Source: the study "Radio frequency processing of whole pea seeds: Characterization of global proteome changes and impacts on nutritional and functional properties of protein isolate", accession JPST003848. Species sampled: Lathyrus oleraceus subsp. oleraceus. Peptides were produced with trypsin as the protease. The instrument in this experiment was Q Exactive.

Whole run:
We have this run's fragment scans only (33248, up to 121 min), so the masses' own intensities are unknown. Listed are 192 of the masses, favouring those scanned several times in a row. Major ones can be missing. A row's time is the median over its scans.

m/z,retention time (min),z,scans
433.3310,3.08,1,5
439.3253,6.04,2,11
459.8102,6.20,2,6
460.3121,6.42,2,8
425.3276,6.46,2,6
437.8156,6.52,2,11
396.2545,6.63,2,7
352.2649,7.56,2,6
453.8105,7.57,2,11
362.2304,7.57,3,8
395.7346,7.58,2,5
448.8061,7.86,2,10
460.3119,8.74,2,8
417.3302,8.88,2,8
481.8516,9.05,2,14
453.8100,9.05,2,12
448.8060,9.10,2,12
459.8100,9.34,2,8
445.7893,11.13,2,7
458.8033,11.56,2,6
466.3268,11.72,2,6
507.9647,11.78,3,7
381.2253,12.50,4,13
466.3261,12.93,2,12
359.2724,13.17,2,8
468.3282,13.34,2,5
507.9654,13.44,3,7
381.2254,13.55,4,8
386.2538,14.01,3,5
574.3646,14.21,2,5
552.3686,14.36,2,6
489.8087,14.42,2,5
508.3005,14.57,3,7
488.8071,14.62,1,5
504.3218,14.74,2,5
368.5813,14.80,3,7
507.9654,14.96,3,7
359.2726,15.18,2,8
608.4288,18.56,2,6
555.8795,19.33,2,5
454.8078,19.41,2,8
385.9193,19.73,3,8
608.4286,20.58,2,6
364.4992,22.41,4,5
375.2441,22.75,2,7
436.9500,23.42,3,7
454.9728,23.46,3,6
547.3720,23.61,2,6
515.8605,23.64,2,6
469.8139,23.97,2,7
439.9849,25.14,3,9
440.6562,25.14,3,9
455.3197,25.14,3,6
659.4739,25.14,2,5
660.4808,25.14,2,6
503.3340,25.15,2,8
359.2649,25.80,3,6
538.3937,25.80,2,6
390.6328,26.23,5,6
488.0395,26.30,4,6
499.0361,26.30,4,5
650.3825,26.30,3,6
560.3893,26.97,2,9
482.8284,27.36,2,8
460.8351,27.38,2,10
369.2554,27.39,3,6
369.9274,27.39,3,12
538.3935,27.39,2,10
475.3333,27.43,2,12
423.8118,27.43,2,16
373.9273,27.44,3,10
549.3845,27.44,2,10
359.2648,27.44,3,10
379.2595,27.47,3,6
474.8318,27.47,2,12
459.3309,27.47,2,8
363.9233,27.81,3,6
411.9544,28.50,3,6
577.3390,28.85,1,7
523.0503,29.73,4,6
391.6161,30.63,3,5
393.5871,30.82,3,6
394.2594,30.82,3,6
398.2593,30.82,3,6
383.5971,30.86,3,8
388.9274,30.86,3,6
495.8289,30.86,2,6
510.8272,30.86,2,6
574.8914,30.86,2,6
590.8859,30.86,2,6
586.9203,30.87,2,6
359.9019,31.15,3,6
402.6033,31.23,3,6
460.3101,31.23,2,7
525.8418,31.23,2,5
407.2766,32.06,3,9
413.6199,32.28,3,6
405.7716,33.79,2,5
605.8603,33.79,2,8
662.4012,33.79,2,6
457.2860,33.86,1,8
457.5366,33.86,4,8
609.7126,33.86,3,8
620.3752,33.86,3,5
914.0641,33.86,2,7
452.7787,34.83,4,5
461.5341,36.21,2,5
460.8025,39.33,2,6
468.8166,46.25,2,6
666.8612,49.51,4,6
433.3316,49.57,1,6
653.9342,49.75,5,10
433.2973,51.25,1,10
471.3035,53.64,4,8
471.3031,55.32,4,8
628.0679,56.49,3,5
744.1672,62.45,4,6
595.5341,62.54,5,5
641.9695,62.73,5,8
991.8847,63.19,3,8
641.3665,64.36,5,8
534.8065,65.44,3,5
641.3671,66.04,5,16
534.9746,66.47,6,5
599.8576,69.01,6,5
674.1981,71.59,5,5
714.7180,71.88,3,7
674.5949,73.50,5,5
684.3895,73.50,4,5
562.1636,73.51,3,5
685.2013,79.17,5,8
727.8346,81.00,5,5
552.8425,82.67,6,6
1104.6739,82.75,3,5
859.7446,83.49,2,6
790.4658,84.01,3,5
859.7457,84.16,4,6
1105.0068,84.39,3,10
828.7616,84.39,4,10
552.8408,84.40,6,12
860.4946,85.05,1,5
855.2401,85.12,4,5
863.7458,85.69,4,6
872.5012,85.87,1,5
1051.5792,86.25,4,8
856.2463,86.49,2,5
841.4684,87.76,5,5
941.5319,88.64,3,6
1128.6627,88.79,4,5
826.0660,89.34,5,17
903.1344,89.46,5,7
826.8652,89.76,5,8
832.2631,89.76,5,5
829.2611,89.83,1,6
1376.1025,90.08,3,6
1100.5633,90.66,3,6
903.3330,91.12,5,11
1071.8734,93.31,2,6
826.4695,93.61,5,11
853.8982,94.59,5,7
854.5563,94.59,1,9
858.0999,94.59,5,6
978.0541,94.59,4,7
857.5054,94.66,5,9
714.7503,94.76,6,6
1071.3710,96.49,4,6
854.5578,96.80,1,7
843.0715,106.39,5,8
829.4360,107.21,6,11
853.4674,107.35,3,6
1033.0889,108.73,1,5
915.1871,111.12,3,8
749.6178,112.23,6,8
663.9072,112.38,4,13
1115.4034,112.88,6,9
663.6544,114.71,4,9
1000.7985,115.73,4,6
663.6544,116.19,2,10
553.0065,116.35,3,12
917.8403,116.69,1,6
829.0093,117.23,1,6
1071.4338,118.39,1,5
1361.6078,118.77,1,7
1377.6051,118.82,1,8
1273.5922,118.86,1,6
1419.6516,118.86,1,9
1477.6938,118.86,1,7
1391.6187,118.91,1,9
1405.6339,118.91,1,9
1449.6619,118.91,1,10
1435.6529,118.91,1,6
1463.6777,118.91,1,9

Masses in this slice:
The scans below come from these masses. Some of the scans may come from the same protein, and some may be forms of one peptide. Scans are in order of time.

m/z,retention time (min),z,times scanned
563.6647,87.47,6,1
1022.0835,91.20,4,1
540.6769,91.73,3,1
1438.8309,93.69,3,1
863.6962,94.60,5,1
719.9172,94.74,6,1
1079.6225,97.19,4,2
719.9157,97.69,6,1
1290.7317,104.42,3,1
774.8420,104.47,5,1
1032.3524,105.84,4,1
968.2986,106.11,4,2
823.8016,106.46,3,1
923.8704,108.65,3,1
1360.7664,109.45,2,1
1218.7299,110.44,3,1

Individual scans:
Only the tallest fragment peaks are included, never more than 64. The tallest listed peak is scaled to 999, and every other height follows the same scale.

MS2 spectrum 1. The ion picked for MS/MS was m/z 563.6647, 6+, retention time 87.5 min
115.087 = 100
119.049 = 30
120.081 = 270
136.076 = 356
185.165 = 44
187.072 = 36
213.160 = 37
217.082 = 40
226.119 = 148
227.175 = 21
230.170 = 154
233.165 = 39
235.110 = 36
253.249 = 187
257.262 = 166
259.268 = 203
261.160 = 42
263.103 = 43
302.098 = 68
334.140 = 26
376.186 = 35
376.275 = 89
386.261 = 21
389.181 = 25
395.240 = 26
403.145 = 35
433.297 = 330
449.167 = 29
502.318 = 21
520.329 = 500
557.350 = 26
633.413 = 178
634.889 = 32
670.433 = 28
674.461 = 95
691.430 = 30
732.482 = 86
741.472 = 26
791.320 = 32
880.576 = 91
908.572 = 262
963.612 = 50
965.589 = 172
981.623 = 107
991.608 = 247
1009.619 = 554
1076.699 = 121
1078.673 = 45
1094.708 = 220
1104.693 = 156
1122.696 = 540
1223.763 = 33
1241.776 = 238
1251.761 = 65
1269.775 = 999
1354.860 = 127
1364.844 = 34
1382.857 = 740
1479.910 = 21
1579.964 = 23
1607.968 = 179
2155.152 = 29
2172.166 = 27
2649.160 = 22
Call: (tmt)-SK(tmt)PHTLFLPQYTDADFILVVLSGK(tmt)
Confidence in the match: low
Alternative assignments: (tmt)-SK(tmt)PHTIFLPQYTDADFILVVLSGK(tmt) [low]
Protein: a variant or close relative of Vicilin 47k (vc-2, D3VNE2)
Fragment ions (top candidate):
  120.081 imm F
  136.076 imm Y
  185.165 int LV-CO
  187.072 int DA
  213.160 int LV
  217.082 int TD
  226.119 int PQ
  227.175 int IL
  230.170 tag ion
  233.165 int LF-CO
  235.110 int DF-CO
  261.160 int LF
  263.103 int DF
  302.098 int DAD
  334.140 int ADF
  376.186 int DFI
  376.275 y1
  386.261 b3++
  389.181 int PQY
  403.145 int TDAD
  433.297 y2
  449.167 int DADF
  502.318 y3-H2O
  520.329 y3
  633.413 y4
  674.461 b2
  732.482 y5
  880.576 a4
  908.572 b4
  981.623 a5
  991.608 b5-H2O
  1009.619 b5
  1094.708 a6
  1104.693 b6-H2O
  1122.696 b6
  1241.776 a7
  1251.761 b7-H2O
  1269.775 b7
  1354.860 a8
  1364.844 b8-H2O
  1382.857 b8
  1479.910 b9
  1579.964 a10
  1607.968 b10
  2155.152 b15-H2O

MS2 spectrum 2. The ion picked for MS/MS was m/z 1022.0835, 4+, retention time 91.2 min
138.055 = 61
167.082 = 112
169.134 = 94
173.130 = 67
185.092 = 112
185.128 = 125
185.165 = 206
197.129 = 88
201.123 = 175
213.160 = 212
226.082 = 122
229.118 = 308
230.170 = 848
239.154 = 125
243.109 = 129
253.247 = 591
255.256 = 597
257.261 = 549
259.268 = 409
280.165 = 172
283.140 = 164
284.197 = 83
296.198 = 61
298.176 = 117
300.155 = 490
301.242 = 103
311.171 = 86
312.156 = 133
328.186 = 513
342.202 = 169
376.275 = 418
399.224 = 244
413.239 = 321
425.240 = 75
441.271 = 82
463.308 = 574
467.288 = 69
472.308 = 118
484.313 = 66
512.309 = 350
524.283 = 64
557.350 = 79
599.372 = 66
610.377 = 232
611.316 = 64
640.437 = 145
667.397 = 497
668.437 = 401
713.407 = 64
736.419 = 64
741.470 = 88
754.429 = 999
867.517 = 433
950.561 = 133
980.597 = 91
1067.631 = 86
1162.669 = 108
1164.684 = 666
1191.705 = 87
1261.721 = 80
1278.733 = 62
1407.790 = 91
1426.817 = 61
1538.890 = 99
Call: VLDLTIPVNK(tmt)PGQLQSFLLSGTQNQPSLLSGFSK(tmt)
Confidence in the match: high
Alternative assignments: none
Protein: a variant or close relative of Vicilin 47k (vc-2, D3VNE2)
Fragment ions:
  185.165 a2
  213.160 b2
  230.170 tag ion
  280.165 int PSL-H2O
  283.140 int PGQ
  298.176 int PSL
  311.171 int PVN
  328.186 b3
  342.202 int LDL
  376.275 y1
  441.271 b4
  463.308 y2
  524.283 int PGQLQ
  610.377 y3
  611.316 int PGQLQS
  667.397 y4
  736.419 y5-H2O
  754.429 y5
  867.517 y6
  980.597 y7
  1067.631 y8
  1164.684 y9

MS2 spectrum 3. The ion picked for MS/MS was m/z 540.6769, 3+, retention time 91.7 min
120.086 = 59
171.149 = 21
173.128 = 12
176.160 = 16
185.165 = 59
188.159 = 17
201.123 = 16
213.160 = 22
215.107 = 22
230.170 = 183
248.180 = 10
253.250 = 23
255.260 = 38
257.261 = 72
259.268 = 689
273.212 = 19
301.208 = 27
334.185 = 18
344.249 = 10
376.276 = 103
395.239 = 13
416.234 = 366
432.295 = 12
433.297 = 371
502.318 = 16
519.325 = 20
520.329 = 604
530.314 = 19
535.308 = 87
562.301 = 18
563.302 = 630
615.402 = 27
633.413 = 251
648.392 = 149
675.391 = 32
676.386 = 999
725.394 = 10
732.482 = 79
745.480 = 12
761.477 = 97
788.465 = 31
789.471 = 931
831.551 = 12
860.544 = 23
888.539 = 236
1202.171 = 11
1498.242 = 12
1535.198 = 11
Call: (tmt)-ADFILVVLSGK(tmt)
Confidence in the match: very high
Alternative assignments: none
Protein: a variant or close relative of Vicilin 47k (vc-2, D3VNE2)
Fragment ions:
  173.128 int LS-CO
  185.165 int LV-CO
  201.123 int LS
  213.160 int LV
  230.170 tag ion
  273.212 a1
  301.208 b1
  376.276 y1
  416.234 b2
  433.297 y2
  502.318 y3-H2O
  520.329 y3
  535.308 a3
  563.302 b3
  615.402 y4-H2O
  633.413 y4
  648.392 a4
  676.386 b4
  732.482 y5
  761.477 a5
  789.471 b5
  831.551 y6
  860.544 a6
  888.539 b6

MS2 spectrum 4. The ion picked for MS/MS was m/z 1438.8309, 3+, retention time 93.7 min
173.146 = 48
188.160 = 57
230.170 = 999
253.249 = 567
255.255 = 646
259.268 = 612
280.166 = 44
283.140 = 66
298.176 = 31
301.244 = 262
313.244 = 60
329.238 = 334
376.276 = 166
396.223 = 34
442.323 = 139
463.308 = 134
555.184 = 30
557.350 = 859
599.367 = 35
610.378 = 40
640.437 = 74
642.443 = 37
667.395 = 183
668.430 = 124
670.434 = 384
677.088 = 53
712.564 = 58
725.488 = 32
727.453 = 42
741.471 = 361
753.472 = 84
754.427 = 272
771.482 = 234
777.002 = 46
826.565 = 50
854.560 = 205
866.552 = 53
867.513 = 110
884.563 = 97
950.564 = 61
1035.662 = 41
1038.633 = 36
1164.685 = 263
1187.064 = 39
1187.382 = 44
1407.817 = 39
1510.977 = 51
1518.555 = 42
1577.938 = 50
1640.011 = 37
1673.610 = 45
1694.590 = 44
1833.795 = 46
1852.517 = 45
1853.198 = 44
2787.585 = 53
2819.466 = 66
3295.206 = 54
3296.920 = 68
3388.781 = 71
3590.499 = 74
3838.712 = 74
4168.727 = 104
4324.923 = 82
Against scan 2, this peptide measures about 229.17 Da heavier. Recurring here: scan 2's y1, y2, y3, y4, y5, y6 and y9. Shifted by that mass: that scan's b2 to 442.323, b3 to 557.350, b4 to 670.434.
Call: (tmt)-VLDLTIPVNK(tmt)PGQLQSFLLSGTQNQPSLLSGFSK(tmt)
Confidence in the match: high
Alternative assignments: none
Protein: a variant or close relative of Vicilin 47k (vc-2, D3VNE2)
Fragment ions:
  230.170 tag ion
  280.166 int PSL-H2O
  283.140 int PGQ
  298.176 int PSL
  301.244 a1
  329.238 b1
  376.276 y1
  396.223 int PGQL
  442.323 b2
  463.308 y2
  557.350 b3
  610.378 y3
  642.443 a4
  667.395 y4
  668.430 int PVNK(tmt)
  670.434 b4
  753.472 b5-H2O
  754.427 y5
  771.482 b5
  866.552 b6-H2O
  867.513 y6
  884.563 b6
  1164.685 y9

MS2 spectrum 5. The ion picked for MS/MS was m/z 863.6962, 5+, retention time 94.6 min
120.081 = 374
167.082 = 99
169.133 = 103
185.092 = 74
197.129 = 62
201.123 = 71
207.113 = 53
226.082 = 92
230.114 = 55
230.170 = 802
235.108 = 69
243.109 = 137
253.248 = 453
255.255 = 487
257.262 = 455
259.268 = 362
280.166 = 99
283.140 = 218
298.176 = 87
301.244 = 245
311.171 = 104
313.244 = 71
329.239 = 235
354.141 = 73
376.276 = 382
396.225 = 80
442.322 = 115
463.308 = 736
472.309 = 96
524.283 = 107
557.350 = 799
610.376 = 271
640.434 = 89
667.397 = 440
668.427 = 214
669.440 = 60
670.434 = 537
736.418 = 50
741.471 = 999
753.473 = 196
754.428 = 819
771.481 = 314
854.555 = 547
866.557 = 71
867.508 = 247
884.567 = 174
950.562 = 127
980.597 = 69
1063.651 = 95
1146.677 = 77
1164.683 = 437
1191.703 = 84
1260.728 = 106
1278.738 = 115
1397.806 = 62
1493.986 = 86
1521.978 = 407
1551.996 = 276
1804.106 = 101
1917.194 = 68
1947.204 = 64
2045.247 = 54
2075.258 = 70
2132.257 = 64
The same neutral mass as scan 4, in a different charge state. The peaks in common include scan 4's b6, y1, y2, y3, y4, y5, y6 and y9.
Call: (tmt)-VLDLTIPVNK(tmt)PGQLQSFLLSGTQNQPSLLSGFSK(tmt)
Confidence in the match: high
Alternative assignments: none
Protein: a variant or close relative of Vicilin 47k (vc-2, D3VNE2)
Fragment ions:
  120.081 imm F
  167.082 int PS-H2O
  169.133 int PV-CO
  185.092 int PS
  197.129 int PV
  201.123 int LS
  207.113 int SF-CO
  230.114 int TQ
  230.170 tag ion
  235.108 int SF
  243.109 int QN
  280.166 int PSL-H2O
  283.140 int PGQ
  298.176 int PSL
  301.244 a1
  311.171 int PVN
  329.239 b1
  376.276 y1
  396.225 int PGQL
  442.322 b2
  463.308 y2
  472.309 int NK(tmt)
  524.283 int PGQLQ
  557.350 b3
  610.376 y3
  667.397 y4
  668.427 int PVNK(tmt)
  670.434 b4
  736.418 y5-H2O
  753.473 b5-H2O
  754.428 y5
  771.481 b5
  866.557 b6-H2O
  867.508 y6
  884.567 b6
  980.597 y7
  1146.677 y9-H2O
  1164.683 y9
  1551.996 b10
  1947.204 b14
  2075.258 b15

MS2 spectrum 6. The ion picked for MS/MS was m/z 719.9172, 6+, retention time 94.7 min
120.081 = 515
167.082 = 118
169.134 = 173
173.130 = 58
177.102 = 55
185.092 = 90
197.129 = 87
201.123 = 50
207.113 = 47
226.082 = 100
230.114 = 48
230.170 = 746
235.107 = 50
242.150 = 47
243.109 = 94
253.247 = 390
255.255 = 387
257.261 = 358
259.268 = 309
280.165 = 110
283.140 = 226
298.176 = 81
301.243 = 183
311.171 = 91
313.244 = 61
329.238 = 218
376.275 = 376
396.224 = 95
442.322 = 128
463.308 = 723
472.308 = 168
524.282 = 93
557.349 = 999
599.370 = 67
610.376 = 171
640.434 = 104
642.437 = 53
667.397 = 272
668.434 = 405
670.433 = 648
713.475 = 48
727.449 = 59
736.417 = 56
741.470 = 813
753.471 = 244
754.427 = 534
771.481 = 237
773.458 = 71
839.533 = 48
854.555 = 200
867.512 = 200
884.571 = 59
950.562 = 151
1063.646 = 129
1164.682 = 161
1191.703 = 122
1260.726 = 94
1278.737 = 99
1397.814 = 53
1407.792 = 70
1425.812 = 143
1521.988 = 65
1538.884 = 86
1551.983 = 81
The same neutral mass as scan 4, at another charge. The peaks in common include that scan's b6, y1, y2, y3, y4, y5, y6 and y9.
Call: (tmt)-VLDLTIPVNK(tmt)PGQLQSFLLSGTQNQPSLLSGFSK(tmt)
Confidence in the match: high
Alternative assignments: none
Protein: a variant or close relative of Vicilin 47k (vc-2, D3VNE2)
Fragment ions:
  120.081 imm F
  167.082 int PS-H2O
  169.134 int PV-CO
  185.092 int PS
  197.129 int PV
  201.123 int LS
  207.113 int SF-CO
  230.114 int TQ
  230.170 tag ion
  235.107 int SF
  242.150 int QL
  243.109 int QN
  280.165 int PSL-H2O
  283.140 int PGQ
  298.176 int PSL
  301.243 a1
  311.171 int PVN
  329.238 b1
  376.275 y1
  396.224 int PGQL
  442.322 b2
  463.308 y2
  472.308 int NK(tmt)
  524.282 int PGQLQ
  557.349 b3
  610.376 y3
  642.437 a4
  667.397 y4
  670.433 b4
  736.417 y5-H2O
  753.471 b5-H2O
  754.427 y5
  771.481 b5
  867.512 y6
  884.571 b6
  1164.682 y9
  1551.983 b10

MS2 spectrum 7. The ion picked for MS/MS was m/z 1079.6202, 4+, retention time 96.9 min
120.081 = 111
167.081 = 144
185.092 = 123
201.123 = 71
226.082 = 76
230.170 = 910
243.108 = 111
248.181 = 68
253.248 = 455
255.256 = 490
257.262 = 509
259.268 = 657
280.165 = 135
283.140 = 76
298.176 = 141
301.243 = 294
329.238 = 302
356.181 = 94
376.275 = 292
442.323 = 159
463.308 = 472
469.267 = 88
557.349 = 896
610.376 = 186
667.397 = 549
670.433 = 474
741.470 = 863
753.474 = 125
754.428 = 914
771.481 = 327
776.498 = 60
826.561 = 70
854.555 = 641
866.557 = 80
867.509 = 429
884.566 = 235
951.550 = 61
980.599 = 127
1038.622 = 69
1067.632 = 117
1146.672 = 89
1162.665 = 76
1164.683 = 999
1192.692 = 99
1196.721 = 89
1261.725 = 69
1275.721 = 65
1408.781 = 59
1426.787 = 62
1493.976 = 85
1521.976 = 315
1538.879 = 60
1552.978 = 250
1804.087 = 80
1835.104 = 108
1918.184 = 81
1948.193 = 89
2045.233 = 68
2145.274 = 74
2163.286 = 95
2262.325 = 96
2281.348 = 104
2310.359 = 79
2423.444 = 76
Against scan 4, the neutral mass is about 0.98 Da heavier. Recurring here: scan 4's b6, y1, y2, y3, y4, y5, y6 and y9.
Call: (tmt)-VLDLTIPVN(deam)K(tmt)PGQLQSFLLSGTQNQPSLLSGFSK(tmt)
Confidence in the match: moderate
Alternative assignments: (tmt)-VLDLTIPVNK(tmt)PGQ(deam)LQSFLLSGTQNQPSLLSGFSK(tmt) [very low]
Protein: a variant or close relative of Vicilin 47k (vc-2, D3VNE2)
Fragment ions (top candidate):
  120.081 imm F
  167.081 int PS-H2O
  185.092 int PS
  201.123 int LS
  230.170 tag ion
  243.108 int QN
  280.165 int PSL-H2O
  283.140 int PGQ
  298.176 int PSL
  301.243 a1
  329.238 b1
  376.275 y1
  442.323 b2
  463.308 y2
  557.349 b3
  610.376 y3
  667.397 y4
  670.433 b4
  753.474 b5-H2O
  754.428 y5
  771.481 b5
  866.557 b6-H2O
  867.509 y6
  884.566 b6
  980.599 y7
  1038.622 b15++
  1067.632 y8
  1146.672 y9-H2O
  1164.683 y9
  1275.721 y10-NH3
  1552.978 b10
  1835.104 b13
  1948.193 b14
  2145.274 b16-H2O
  2163.286 b16
  2310.359 b17
  2423.444 b18

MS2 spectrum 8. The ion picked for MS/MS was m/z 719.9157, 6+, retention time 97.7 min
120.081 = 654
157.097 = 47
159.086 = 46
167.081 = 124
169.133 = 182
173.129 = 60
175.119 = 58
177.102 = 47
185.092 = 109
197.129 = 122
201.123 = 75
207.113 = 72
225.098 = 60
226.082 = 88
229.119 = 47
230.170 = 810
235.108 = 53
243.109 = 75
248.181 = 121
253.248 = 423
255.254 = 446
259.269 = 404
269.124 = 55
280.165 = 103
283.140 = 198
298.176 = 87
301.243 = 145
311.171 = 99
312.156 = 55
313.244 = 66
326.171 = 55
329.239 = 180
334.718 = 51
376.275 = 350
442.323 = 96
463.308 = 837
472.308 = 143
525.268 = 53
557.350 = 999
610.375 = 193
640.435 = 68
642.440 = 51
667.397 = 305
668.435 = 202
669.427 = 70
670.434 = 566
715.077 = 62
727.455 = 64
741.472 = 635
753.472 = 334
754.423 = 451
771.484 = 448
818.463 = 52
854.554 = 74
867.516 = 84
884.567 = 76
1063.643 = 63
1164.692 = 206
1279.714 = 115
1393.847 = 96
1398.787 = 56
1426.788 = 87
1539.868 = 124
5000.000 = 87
Same neutral mass as scan 5, in a different charge state, but 3 min later. Shared peaks include scan 5's b6, y1, y2, y3, y4, y5, y6 and y9.
Call: (tmt)-VLDLTIPVNK(tmt)PGQLQSFLLSGTQNQPSLLSGFSK(tmt)
Confidence in the match: high
Alternative assignments: none
Protein: a variant or close relative of Vicilin 47k (vc-2, D3VNE2)
Fragment ions:
  120.081 imm F
  157.097 int PS-CO
  167.081 int PS-H2O
  169.133 int PV-CO
  173.129 int LS-CO
  185.092 int PS
  197.129 int PV
  201.123 int LS
  207.113 int SF-CO
  229.119 int LD
  230.170 tag ion
  235.108 int SF
  243.109 int QN
  280.165 int PSL-H2O
  283.140 int PGQ
  298.176 int PSL
  301.243 a1
  311.171 int PVN
  329.239 b1
  376.275 y1
  442.323 b2
  463.308 y2
  472.308 int NK(tmt)
  557.350 b3
  610.375 y3
  642.440 a4
  667.397 y4
  670.434 b4
  753.472 b5-H2O
  754.423 y5
  771.484 b5
  867.516 y6
  884.567 b6
  1164.692 y9

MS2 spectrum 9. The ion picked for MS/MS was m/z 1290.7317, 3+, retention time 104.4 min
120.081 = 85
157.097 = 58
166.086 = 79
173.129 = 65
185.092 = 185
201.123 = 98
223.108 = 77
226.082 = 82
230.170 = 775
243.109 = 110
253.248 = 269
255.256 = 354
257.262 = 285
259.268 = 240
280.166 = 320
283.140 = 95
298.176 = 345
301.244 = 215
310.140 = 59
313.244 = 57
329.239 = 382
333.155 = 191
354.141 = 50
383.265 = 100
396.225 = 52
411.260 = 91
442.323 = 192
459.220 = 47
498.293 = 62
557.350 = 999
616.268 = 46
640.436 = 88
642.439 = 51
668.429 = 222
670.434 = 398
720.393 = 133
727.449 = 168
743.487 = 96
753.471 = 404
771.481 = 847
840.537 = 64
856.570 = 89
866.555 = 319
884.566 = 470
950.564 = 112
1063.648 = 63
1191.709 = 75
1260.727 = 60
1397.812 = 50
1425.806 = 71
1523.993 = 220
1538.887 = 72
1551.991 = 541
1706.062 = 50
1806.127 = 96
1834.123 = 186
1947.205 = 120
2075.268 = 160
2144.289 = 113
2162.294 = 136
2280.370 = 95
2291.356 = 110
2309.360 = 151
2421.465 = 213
Compared with scan 5, this peptide measures about 444.27 Da lighter. The peaks in common include scan 5's b2, b3, b4, b5, b6, b10, b14 and b15.
Call: (tmt)-VLDLTIPVNK(tmt)PGQLQSFLLSGTQNQPSLLSGF
Confidence in the match: very high
Alternative assignments: none
Protein: a variant or close relative of Vicilin 47k (vc-2, D3VNE2)
Fragment ions:
  120.081 imm F
  157.097 int PS-CO
  166.086 y1
  173.129 int LS-CO
  185.092 int PS
  201.123 int LS
  223.108 y2
  230.170 tag ion
  243.109 int QN
  280.166 int PSL-H2O
  283.140 int PGQ
  298.176 int PSL
  301.244 a1
  310.140 y3
  329.239 b1
  396.225 int PGQL
  411.260 int TIPV
  442.323 b2
  498.293 int PSLLS
  557.350 b3
  642.439 a4
  668.429 int PVNK(tmt)
  670.434 b4
  720.393 y7
  743.487 a5
  753.471 b5-H2O
  771.481 b5
  856.570 a6
  866.555 b6-H2O
  884.566 b6
  1523.993 a10
  1551.991 b10
  1706.062 b12
  1806.127 a13
  1834.123 b13
  1947.205 b14
  2075.268 b15
  2144.289 b16-H2O
  2162.294 b16
  2291.356 b17-H2O
  2309.360 b17

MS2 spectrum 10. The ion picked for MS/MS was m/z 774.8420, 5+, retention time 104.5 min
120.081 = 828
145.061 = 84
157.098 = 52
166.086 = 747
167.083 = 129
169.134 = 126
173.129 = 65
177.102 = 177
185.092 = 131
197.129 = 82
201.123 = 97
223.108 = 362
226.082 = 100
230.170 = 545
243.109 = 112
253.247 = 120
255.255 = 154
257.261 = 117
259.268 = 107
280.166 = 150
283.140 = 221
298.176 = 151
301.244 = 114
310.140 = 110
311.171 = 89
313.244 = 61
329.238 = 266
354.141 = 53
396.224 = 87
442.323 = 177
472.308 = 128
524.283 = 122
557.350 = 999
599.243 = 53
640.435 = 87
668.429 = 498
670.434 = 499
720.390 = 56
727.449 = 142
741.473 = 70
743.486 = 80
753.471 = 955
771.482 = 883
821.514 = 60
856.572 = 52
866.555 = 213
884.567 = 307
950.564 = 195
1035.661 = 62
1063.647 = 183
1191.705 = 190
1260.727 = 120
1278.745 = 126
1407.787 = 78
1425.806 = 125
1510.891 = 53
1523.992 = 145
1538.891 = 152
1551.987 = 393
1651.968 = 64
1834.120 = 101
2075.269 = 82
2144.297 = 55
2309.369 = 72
Same neutral mass as scan 9, at another charge and at about the same time. Recurring here: scan 9's b10, b13, b15, b17, y1, y2, y3 and y7.
Call: (tmt)-VLDLTIPVNK(tmt)PGQLQSFLLSGTQNQPSLLSGF
Confidence in the match: high
Alternative assignments: none
Protein: a variant or close relative of Vicilin 47k (vc-2, D3VNE2)
Fragment ions:
  120.081 imm F
  145.061 int SG
  157.098 int PS-CO
  166.086 y1
  167.083 int PS-H2O
  169.134 int PV-CO
  173.129 int LS-CO
  185.092 int PS
  197.129 int PV
  201.123 int LS
  223.108 y2
  230.170 tag ion
  243.109 int QN
  280.166 int PSL-H2O
  283.140 int PGQ
  298.176 int PSL
  301.244 a1
  310.140 y3
  311.171 int PVN
  329.238 b1
  396.224 int PGQL
  442.323 b2
  472.308 int NK(tmt)
  524.283 int PGQLQ
  557.350 b3
  668.429 int PVNK(tmt)
  670.434 b4
  720.390 y7
  743.486 a5
  753.471 b5-H2O
  771.482 b5
  856.572 a6
  866.555 b6-H2O
  884.567 b6
  1523.992 a10
  1551.987 b10
  1834.120 b13
  2075.269 b15
  2144.297 b16-H2O
  2309.369 b17

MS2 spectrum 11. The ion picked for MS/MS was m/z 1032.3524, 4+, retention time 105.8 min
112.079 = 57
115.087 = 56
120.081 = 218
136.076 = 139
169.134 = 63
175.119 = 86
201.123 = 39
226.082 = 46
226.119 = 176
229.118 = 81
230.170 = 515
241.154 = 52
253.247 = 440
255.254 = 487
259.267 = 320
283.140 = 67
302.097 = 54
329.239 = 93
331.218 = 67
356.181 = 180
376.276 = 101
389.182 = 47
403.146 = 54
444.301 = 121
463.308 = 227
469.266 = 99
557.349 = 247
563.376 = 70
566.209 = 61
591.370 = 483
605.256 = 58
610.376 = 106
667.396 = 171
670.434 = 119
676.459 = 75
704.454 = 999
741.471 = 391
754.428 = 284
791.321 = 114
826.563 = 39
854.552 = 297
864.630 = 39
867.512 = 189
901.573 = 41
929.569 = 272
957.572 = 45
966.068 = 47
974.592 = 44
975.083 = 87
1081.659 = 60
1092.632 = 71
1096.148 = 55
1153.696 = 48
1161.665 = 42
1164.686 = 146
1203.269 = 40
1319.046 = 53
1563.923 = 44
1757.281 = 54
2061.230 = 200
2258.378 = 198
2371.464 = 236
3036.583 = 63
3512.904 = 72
Call: (tmt)-TLFLPQYTDADFILVVLSGK(tmt)ATLTVLK(tmt)SNDR
Confidence in the match: high
Alternative assignments: none
Protein: a variant or close relative of Vicilin 47k (vc-2, D3VNE2)
Fragment ions:
  120.081 imm F
  136.076 imm Y
  175.119 y1
  230.170 tag ion
  302.097 int DAD
  331.218 b1
  389.182 int PQY
  403.146 int TDAD
  444.301 b2
  563.376 a3
  591.370 b3
  605.256 int PQYTD
  676.459 a4
  704.454 b4
  901.573 a6
  929.569 b6
  966.068 y14-NH3++
  974.592 y14++
  1092.632 b7
  1161.665 y8
  2061.230 y15
Apparently also in the isolation window: (tmt)-VLDLAIPVNRPGQIQSFLLSGNQNQQSILSGFSK(tmt), charge 4, m/z 1032.58; its peaks: y1 376.276, y2 463.308, b3 557.349, y3 610.376, y4 667.396, b4 670.434, b5 741.471, y5 754.428, b6 854.552, y6 867.512

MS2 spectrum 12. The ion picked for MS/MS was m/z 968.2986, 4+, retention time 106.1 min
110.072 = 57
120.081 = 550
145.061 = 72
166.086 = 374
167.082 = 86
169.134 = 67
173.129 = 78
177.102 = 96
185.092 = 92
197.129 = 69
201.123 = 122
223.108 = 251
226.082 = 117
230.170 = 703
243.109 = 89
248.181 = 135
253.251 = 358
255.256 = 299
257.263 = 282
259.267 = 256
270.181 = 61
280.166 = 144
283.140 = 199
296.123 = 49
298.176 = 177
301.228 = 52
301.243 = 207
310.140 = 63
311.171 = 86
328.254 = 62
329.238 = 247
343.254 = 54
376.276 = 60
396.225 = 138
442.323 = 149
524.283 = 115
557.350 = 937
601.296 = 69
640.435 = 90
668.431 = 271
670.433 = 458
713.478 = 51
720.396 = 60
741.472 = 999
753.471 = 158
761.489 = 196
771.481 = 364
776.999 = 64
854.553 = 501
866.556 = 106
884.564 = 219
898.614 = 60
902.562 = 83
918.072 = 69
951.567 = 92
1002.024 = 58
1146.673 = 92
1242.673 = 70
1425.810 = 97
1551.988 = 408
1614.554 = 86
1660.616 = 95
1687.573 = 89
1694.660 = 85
Same neutral mass as scan 9, at another charge, but 2 min later. The peaks in common include scan 9's b4, b5, b6, b10, y1, y2, y3 and y7.
Call: (tmt)-VLDLTIPVNK(tmt)PGQLQSFLLSGTQNQPSLLSGF
Confidence in the match: high
Alternative assignments: none
Protein: a variant or close relative of Vicilin 47k (vc-2, D3VNE2)
Fragment ions:
  120.081 imm F
  166.086 y1
  223.108 y2
  230.170 tag ion
  280.166 int PSL-H2O
  283.140 int PGQ
  298.176 int PSL
  301.243 a1
  310.140 y3
  311.171 int PVN
  329.238 b1
  396.225 int PGQL
  442.323 b2
  524.283 int PGQLQ
  557.350 b3
  668.431 int PVNK(tmt)
  670.433 b4
  720.396 y7
  753.471 b5-H2O
  771.481 b5
  866.556 b6-H2O
  884.564 b6
  1146.673 b17-NH3++
  1551.988 b10

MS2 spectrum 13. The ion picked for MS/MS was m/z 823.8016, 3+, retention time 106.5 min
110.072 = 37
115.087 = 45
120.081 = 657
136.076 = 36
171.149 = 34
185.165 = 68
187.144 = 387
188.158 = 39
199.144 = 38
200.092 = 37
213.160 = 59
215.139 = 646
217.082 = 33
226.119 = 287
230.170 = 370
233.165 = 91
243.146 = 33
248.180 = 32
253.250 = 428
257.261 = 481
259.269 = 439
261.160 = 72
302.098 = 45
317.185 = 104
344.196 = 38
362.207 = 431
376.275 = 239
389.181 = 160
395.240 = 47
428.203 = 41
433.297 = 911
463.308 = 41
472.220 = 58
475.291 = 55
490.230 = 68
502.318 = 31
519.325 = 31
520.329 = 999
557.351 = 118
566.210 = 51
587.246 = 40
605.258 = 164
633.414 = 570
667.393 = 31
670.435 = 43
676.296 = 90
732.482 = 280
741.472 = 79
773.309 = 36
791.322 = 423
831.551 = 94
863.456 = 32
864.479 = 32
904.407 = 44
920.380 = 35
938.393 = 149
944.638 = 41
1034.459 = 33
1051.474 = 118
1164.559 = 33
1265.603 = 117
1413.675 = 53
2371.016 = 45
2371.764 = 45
Call: TLFLPQYTDADFILVVLSGK(tmt)
Confidence in the match: low
Alternative assignments: TIFLPQYTDADFILVVLSGK(tmt) [low]
Protein: a variant or close relative of Vicilin 47k (vc-2, D3VNE2)
Fragment ions (top candidate):
  120.081 imm F
  136.076 imm Y
  171.149 int VV-CO
  185.165 int LV-CO
  187.144 a2
  199.144 int VV
  213.160 int LV
  215.139 b2
  217.082 int TD
  226.119 int PQ
  230.170 tag ion
  233.165 int LF-CO
  261.160 int LF
  302.098 int DAD
  344.196 b3-H2O
  362.207 b3
  376.275 y1
  389.181 int PQY
  433.297 y2
  475.291 b4
  490.230 int PQYT
  502.318 y3-H2O
  520.329 y3
  605.258 int PQYTD
  633.414 y4
  676.296 int PQYTDA
  732.482 y5
  831.551 y6
  944.638 y7
  1265.603 b11

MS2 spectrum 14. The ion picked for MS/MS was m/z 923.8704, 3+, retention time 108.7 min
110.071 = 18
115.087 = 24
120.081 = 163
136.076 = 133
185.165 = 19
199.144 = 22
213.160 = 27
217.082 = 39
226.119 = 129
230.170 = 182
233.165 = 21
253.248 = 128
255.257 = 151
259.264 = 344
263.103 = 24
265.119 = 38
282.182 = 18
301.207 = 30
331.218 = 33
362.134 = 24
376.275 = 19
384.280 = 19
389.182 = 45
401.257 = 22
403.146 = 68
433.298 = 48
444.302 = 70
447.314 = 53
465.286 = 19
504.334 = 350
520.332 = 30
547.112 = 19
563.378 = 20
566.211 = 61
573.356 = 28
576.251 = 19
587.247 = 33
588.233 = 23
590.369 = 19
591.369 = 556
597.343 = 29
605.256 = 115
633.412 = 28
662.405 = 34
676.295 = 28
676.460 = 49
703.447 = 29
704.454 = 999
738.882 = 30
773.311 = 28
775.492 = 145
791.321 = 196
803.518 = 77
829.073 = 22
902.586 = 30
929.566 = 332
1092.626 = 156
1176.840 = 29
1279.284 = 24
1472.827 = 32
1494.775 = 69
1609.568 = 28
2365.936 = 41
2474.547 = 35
Call: (tmt)-TLFLPQYTDADFILVVLSGK(tmt)A
Confidence in the match: low
Alternative assignments: (tmt)-TIFLPQYTDADFILVVLSGK(tmt)A [low]
Protein: a variant or close relative of Vicilin 47k (vc-2, D3VNE2)
Fragment ions (top candidate):
  120.081 imm F
  136.076 imm Y
  185.165 int LV-CO
  199.144 int VV
  213.160 int LV
  217.082 int TD
  226.119 int PQ
  230.170 tag ion
  263.103 int DF
  265.119 int YT
  331.218 b1
  389.182 int PQY
  403.146 int TDAD
  444.302 b2
  447.314 y2
  504.334 y3
  563.378 a3
  573.356 b3-H2O
  591.369 b3
  605.256 int PQYTD
  676.295 int PQYTDA
  676.460 a4
  704.454 b4
  803.518 y6
  902.586 y7
  929.566 b6
  1092.626 b7
  1494.775 b11

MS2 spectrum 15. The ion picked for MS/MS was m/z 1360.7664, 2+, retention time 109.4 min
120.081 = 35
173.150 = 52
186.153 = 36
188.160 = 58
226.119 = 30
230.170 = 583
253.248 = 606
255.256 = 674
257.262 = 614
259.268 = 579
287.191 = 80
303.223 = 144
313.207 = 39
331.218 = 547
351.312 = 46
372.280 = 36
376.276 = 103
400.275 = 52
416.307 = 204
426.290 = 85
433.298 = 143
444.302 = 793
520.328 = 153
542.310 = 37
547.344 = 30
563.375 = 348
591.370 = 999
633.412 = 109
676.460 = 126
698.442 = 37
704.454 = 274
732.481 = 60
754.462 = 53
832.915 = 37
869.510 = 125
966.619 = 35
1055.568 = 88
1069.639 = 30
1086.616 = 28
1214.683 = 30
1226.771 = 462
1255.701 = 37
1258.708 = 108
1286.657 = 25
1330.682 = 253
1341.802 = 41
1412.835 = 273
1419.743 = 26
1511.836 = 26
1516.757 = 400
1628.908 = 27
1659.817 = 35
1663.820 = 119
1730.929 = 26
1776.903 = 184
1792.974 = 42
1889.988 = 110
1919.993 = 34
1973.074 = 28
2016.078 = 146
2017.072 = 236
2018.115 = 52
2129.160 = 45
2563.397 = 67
Call: (tmt)-TLFLPQYTDADFILVVLSGK(tmt) with a sodium ion in place of a proton (+21.982 Da) (unlocalised)
Confidence in the match: low
Alternative assignments: (tmt)-TIFLPQYTDADFILVVLSGK(tmt) and a sodium ion in place of a proton (+21.982 Da), position not fixed by the fragments [low]
Protein: a variant or close relative of Vicilin 47k (vc-2, D3VNE2)
Fragment ions (top candidate):
  120.081 imm F
  226.119 int PQ
  230.170 tag ion
  303.223 a1
  331.218 b1
  376.276 y1
  416.307 a2
  426.290 b2-H2O
  433.298 y2
  444.302 b2
  520.328 y3
  563.375 a3
  591.370 b3
  633.412 y4
  676.460 a4
  704.454 b4
  732.481 y5
  1341.802 y10
  1412.835 y11
  1516.757 b11
  1628.908 y13
  1663.820 b12
  1776.903 b13
  1889.988 b14
  2017.072 y16

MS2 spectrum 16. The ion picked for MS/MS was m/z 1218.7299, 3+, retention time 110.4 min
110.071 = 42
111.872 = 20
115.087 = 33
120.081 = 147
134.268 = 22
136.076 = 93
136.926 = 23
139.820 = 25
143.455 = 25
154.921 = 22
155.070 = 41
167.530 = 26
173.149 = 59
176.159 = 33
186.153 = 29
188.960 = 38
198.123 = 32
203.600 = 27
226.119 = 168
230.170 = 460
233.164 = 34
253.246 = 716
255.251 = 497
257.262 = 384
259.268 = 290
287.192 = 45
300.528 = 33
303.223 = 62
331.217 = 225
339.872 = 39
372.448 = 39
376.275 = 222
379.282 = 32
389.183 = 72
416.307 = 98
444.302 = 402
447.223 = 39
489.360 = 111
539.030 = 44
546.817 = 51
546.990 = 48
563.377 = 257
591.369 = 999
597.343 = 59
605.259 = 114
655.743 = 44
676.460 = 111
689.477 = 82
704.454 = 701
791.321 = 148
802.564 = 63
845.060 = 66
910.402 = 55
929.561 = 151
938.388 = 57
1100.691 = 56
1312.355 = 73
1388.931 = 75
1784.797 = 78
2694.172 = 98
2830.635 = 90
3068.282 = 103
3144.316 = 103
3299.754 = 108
Compared with scan 11, this peptide measures about 472.21 Da lighter. Shared peaks include scan 11's b1, b2, b3, b4 and b6.
Call: (tmt)-TLFLPQYTDADFILVVLSGK(tmt)ATLTVLK(tmt)
Confidence in the match: high
Alternative assignments: none
Protein: a variant or close relative of Vicilin 47k (vc-2, D3VNE2)
Fragment ions:
  120.081 imm F
  136.076 imm Y
  198.123 int PQ-CO
  226.119 int PQ
  230.170 tag ion
  303.223 a1
  331.217 b1
  376.275 y1
  389.183 int PQY
  416.307 a2
  444.302 b2
  447.223 int ADFI
  489.360 y2
  563.377 a3
  591.369 b3
  605.259 int PQYTD
  676.460 a4
  689.477 y4
  704.454 b4
  802.564 y5
  929.561 b6
  1388.931 y9

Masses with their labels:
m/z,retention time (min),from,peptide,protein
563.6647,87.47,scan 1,(tmt)-SK(tmt)PHTLFLPQYTDADFILVVLSGK(tmt) (I or L uncertain),a variant or close relative of vc-2
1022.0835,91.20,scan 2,VLDLTIPVNK(tmt)PGQLQSFLLSGTQNQPSLLSGFSK(tmt),a variant or close relative of vc-2
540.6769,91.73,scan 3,(tmt)-ADFILVVLSGK(tmt),a variant or close relative of vc-2
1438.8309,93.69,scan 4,(tmt)-VLDLTIPVNK(tmt)PGQLQSFLLSGTQNQPSLLSGFSK(tmt),a variant or close relative of vc-2
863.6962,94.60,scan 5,(tmt)-VLDLTIPVNK(tmt)PGQLQSFLLSGTQNQPSLLSGFSK(tmt),a variant or close relative of vc-2
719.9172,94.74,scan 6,(tmt)-VLDLTIPVNK(tmt)PGQLQSFLLSGTQNQPSLLSGFSK(tmt),a variant or close relative of vc-2
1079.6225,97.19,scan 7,(tmt)-VLDLTIPVN(deam)K(tmt)PGQLQSFLLSGTQNQPSLLSGFSK(tmt) (site uncertain),a variant or close relative of vc-2
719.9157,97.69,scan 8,(tmt)-VLDLTIPVNK(tmt)PGQLQSFLLSGTQNQPSLLSGFSK(tmt),a variant or close relative of vc-2
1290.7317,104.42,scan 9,(tmt)-VLDLTIPVNK(tmt)PGQLQSFLLSGTQNQPSLLSGF,a variant or close relative of vc-2
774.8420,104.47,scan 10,(tmt)-VLDLTIPVNK(tmt)PGQLQSFLLSGTQNQPSLLSGF,a variant or close relative of vc-2
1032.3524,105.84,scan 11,(tmt)-TLFLPQYTDADFILVVLSGK(tmt)ATLTVLK(tmt)SNDR,a variant or close relative of vc-2
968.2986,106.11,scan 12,(tmt)-VLDLTIPVNK(tmt)PGQLQSFLLSGTQNQPSLLSGF,a variant or close relative of vc-2
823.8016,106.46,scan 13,TLFLPQYTDADFILVVLSGK(tmt) (I or L uncertain),a variant or close relative of vc-2
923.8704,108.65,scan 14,(tmt)-TLFLPQYTDADFILVVLSGK(tmt)A (I or L uncertain),a variant or close relative of vc-2
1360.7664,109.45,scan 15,"(tmt)-TLFLPQYTDADFILVVLSGK(tmt), carrying a sodium ion in place of a proton (+21.982 Da) at an undetermined site (I or L uncertain)",a variant or close relative of vc-2
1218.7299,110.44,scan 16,(tmt)-TLFLPQYTDADFILVVLSGK(tmt)ATLTVLK(tmt),a variant or close relative of vc-2

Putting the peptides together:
- Scans 1, 2, 3, 4, 5, 6, 7, 8, 9, 10, 11, 12, 13, 14, 15 and 16: 8 peptides of Vicilin 47k (vc-2, D3VNE2) or of its close relatives.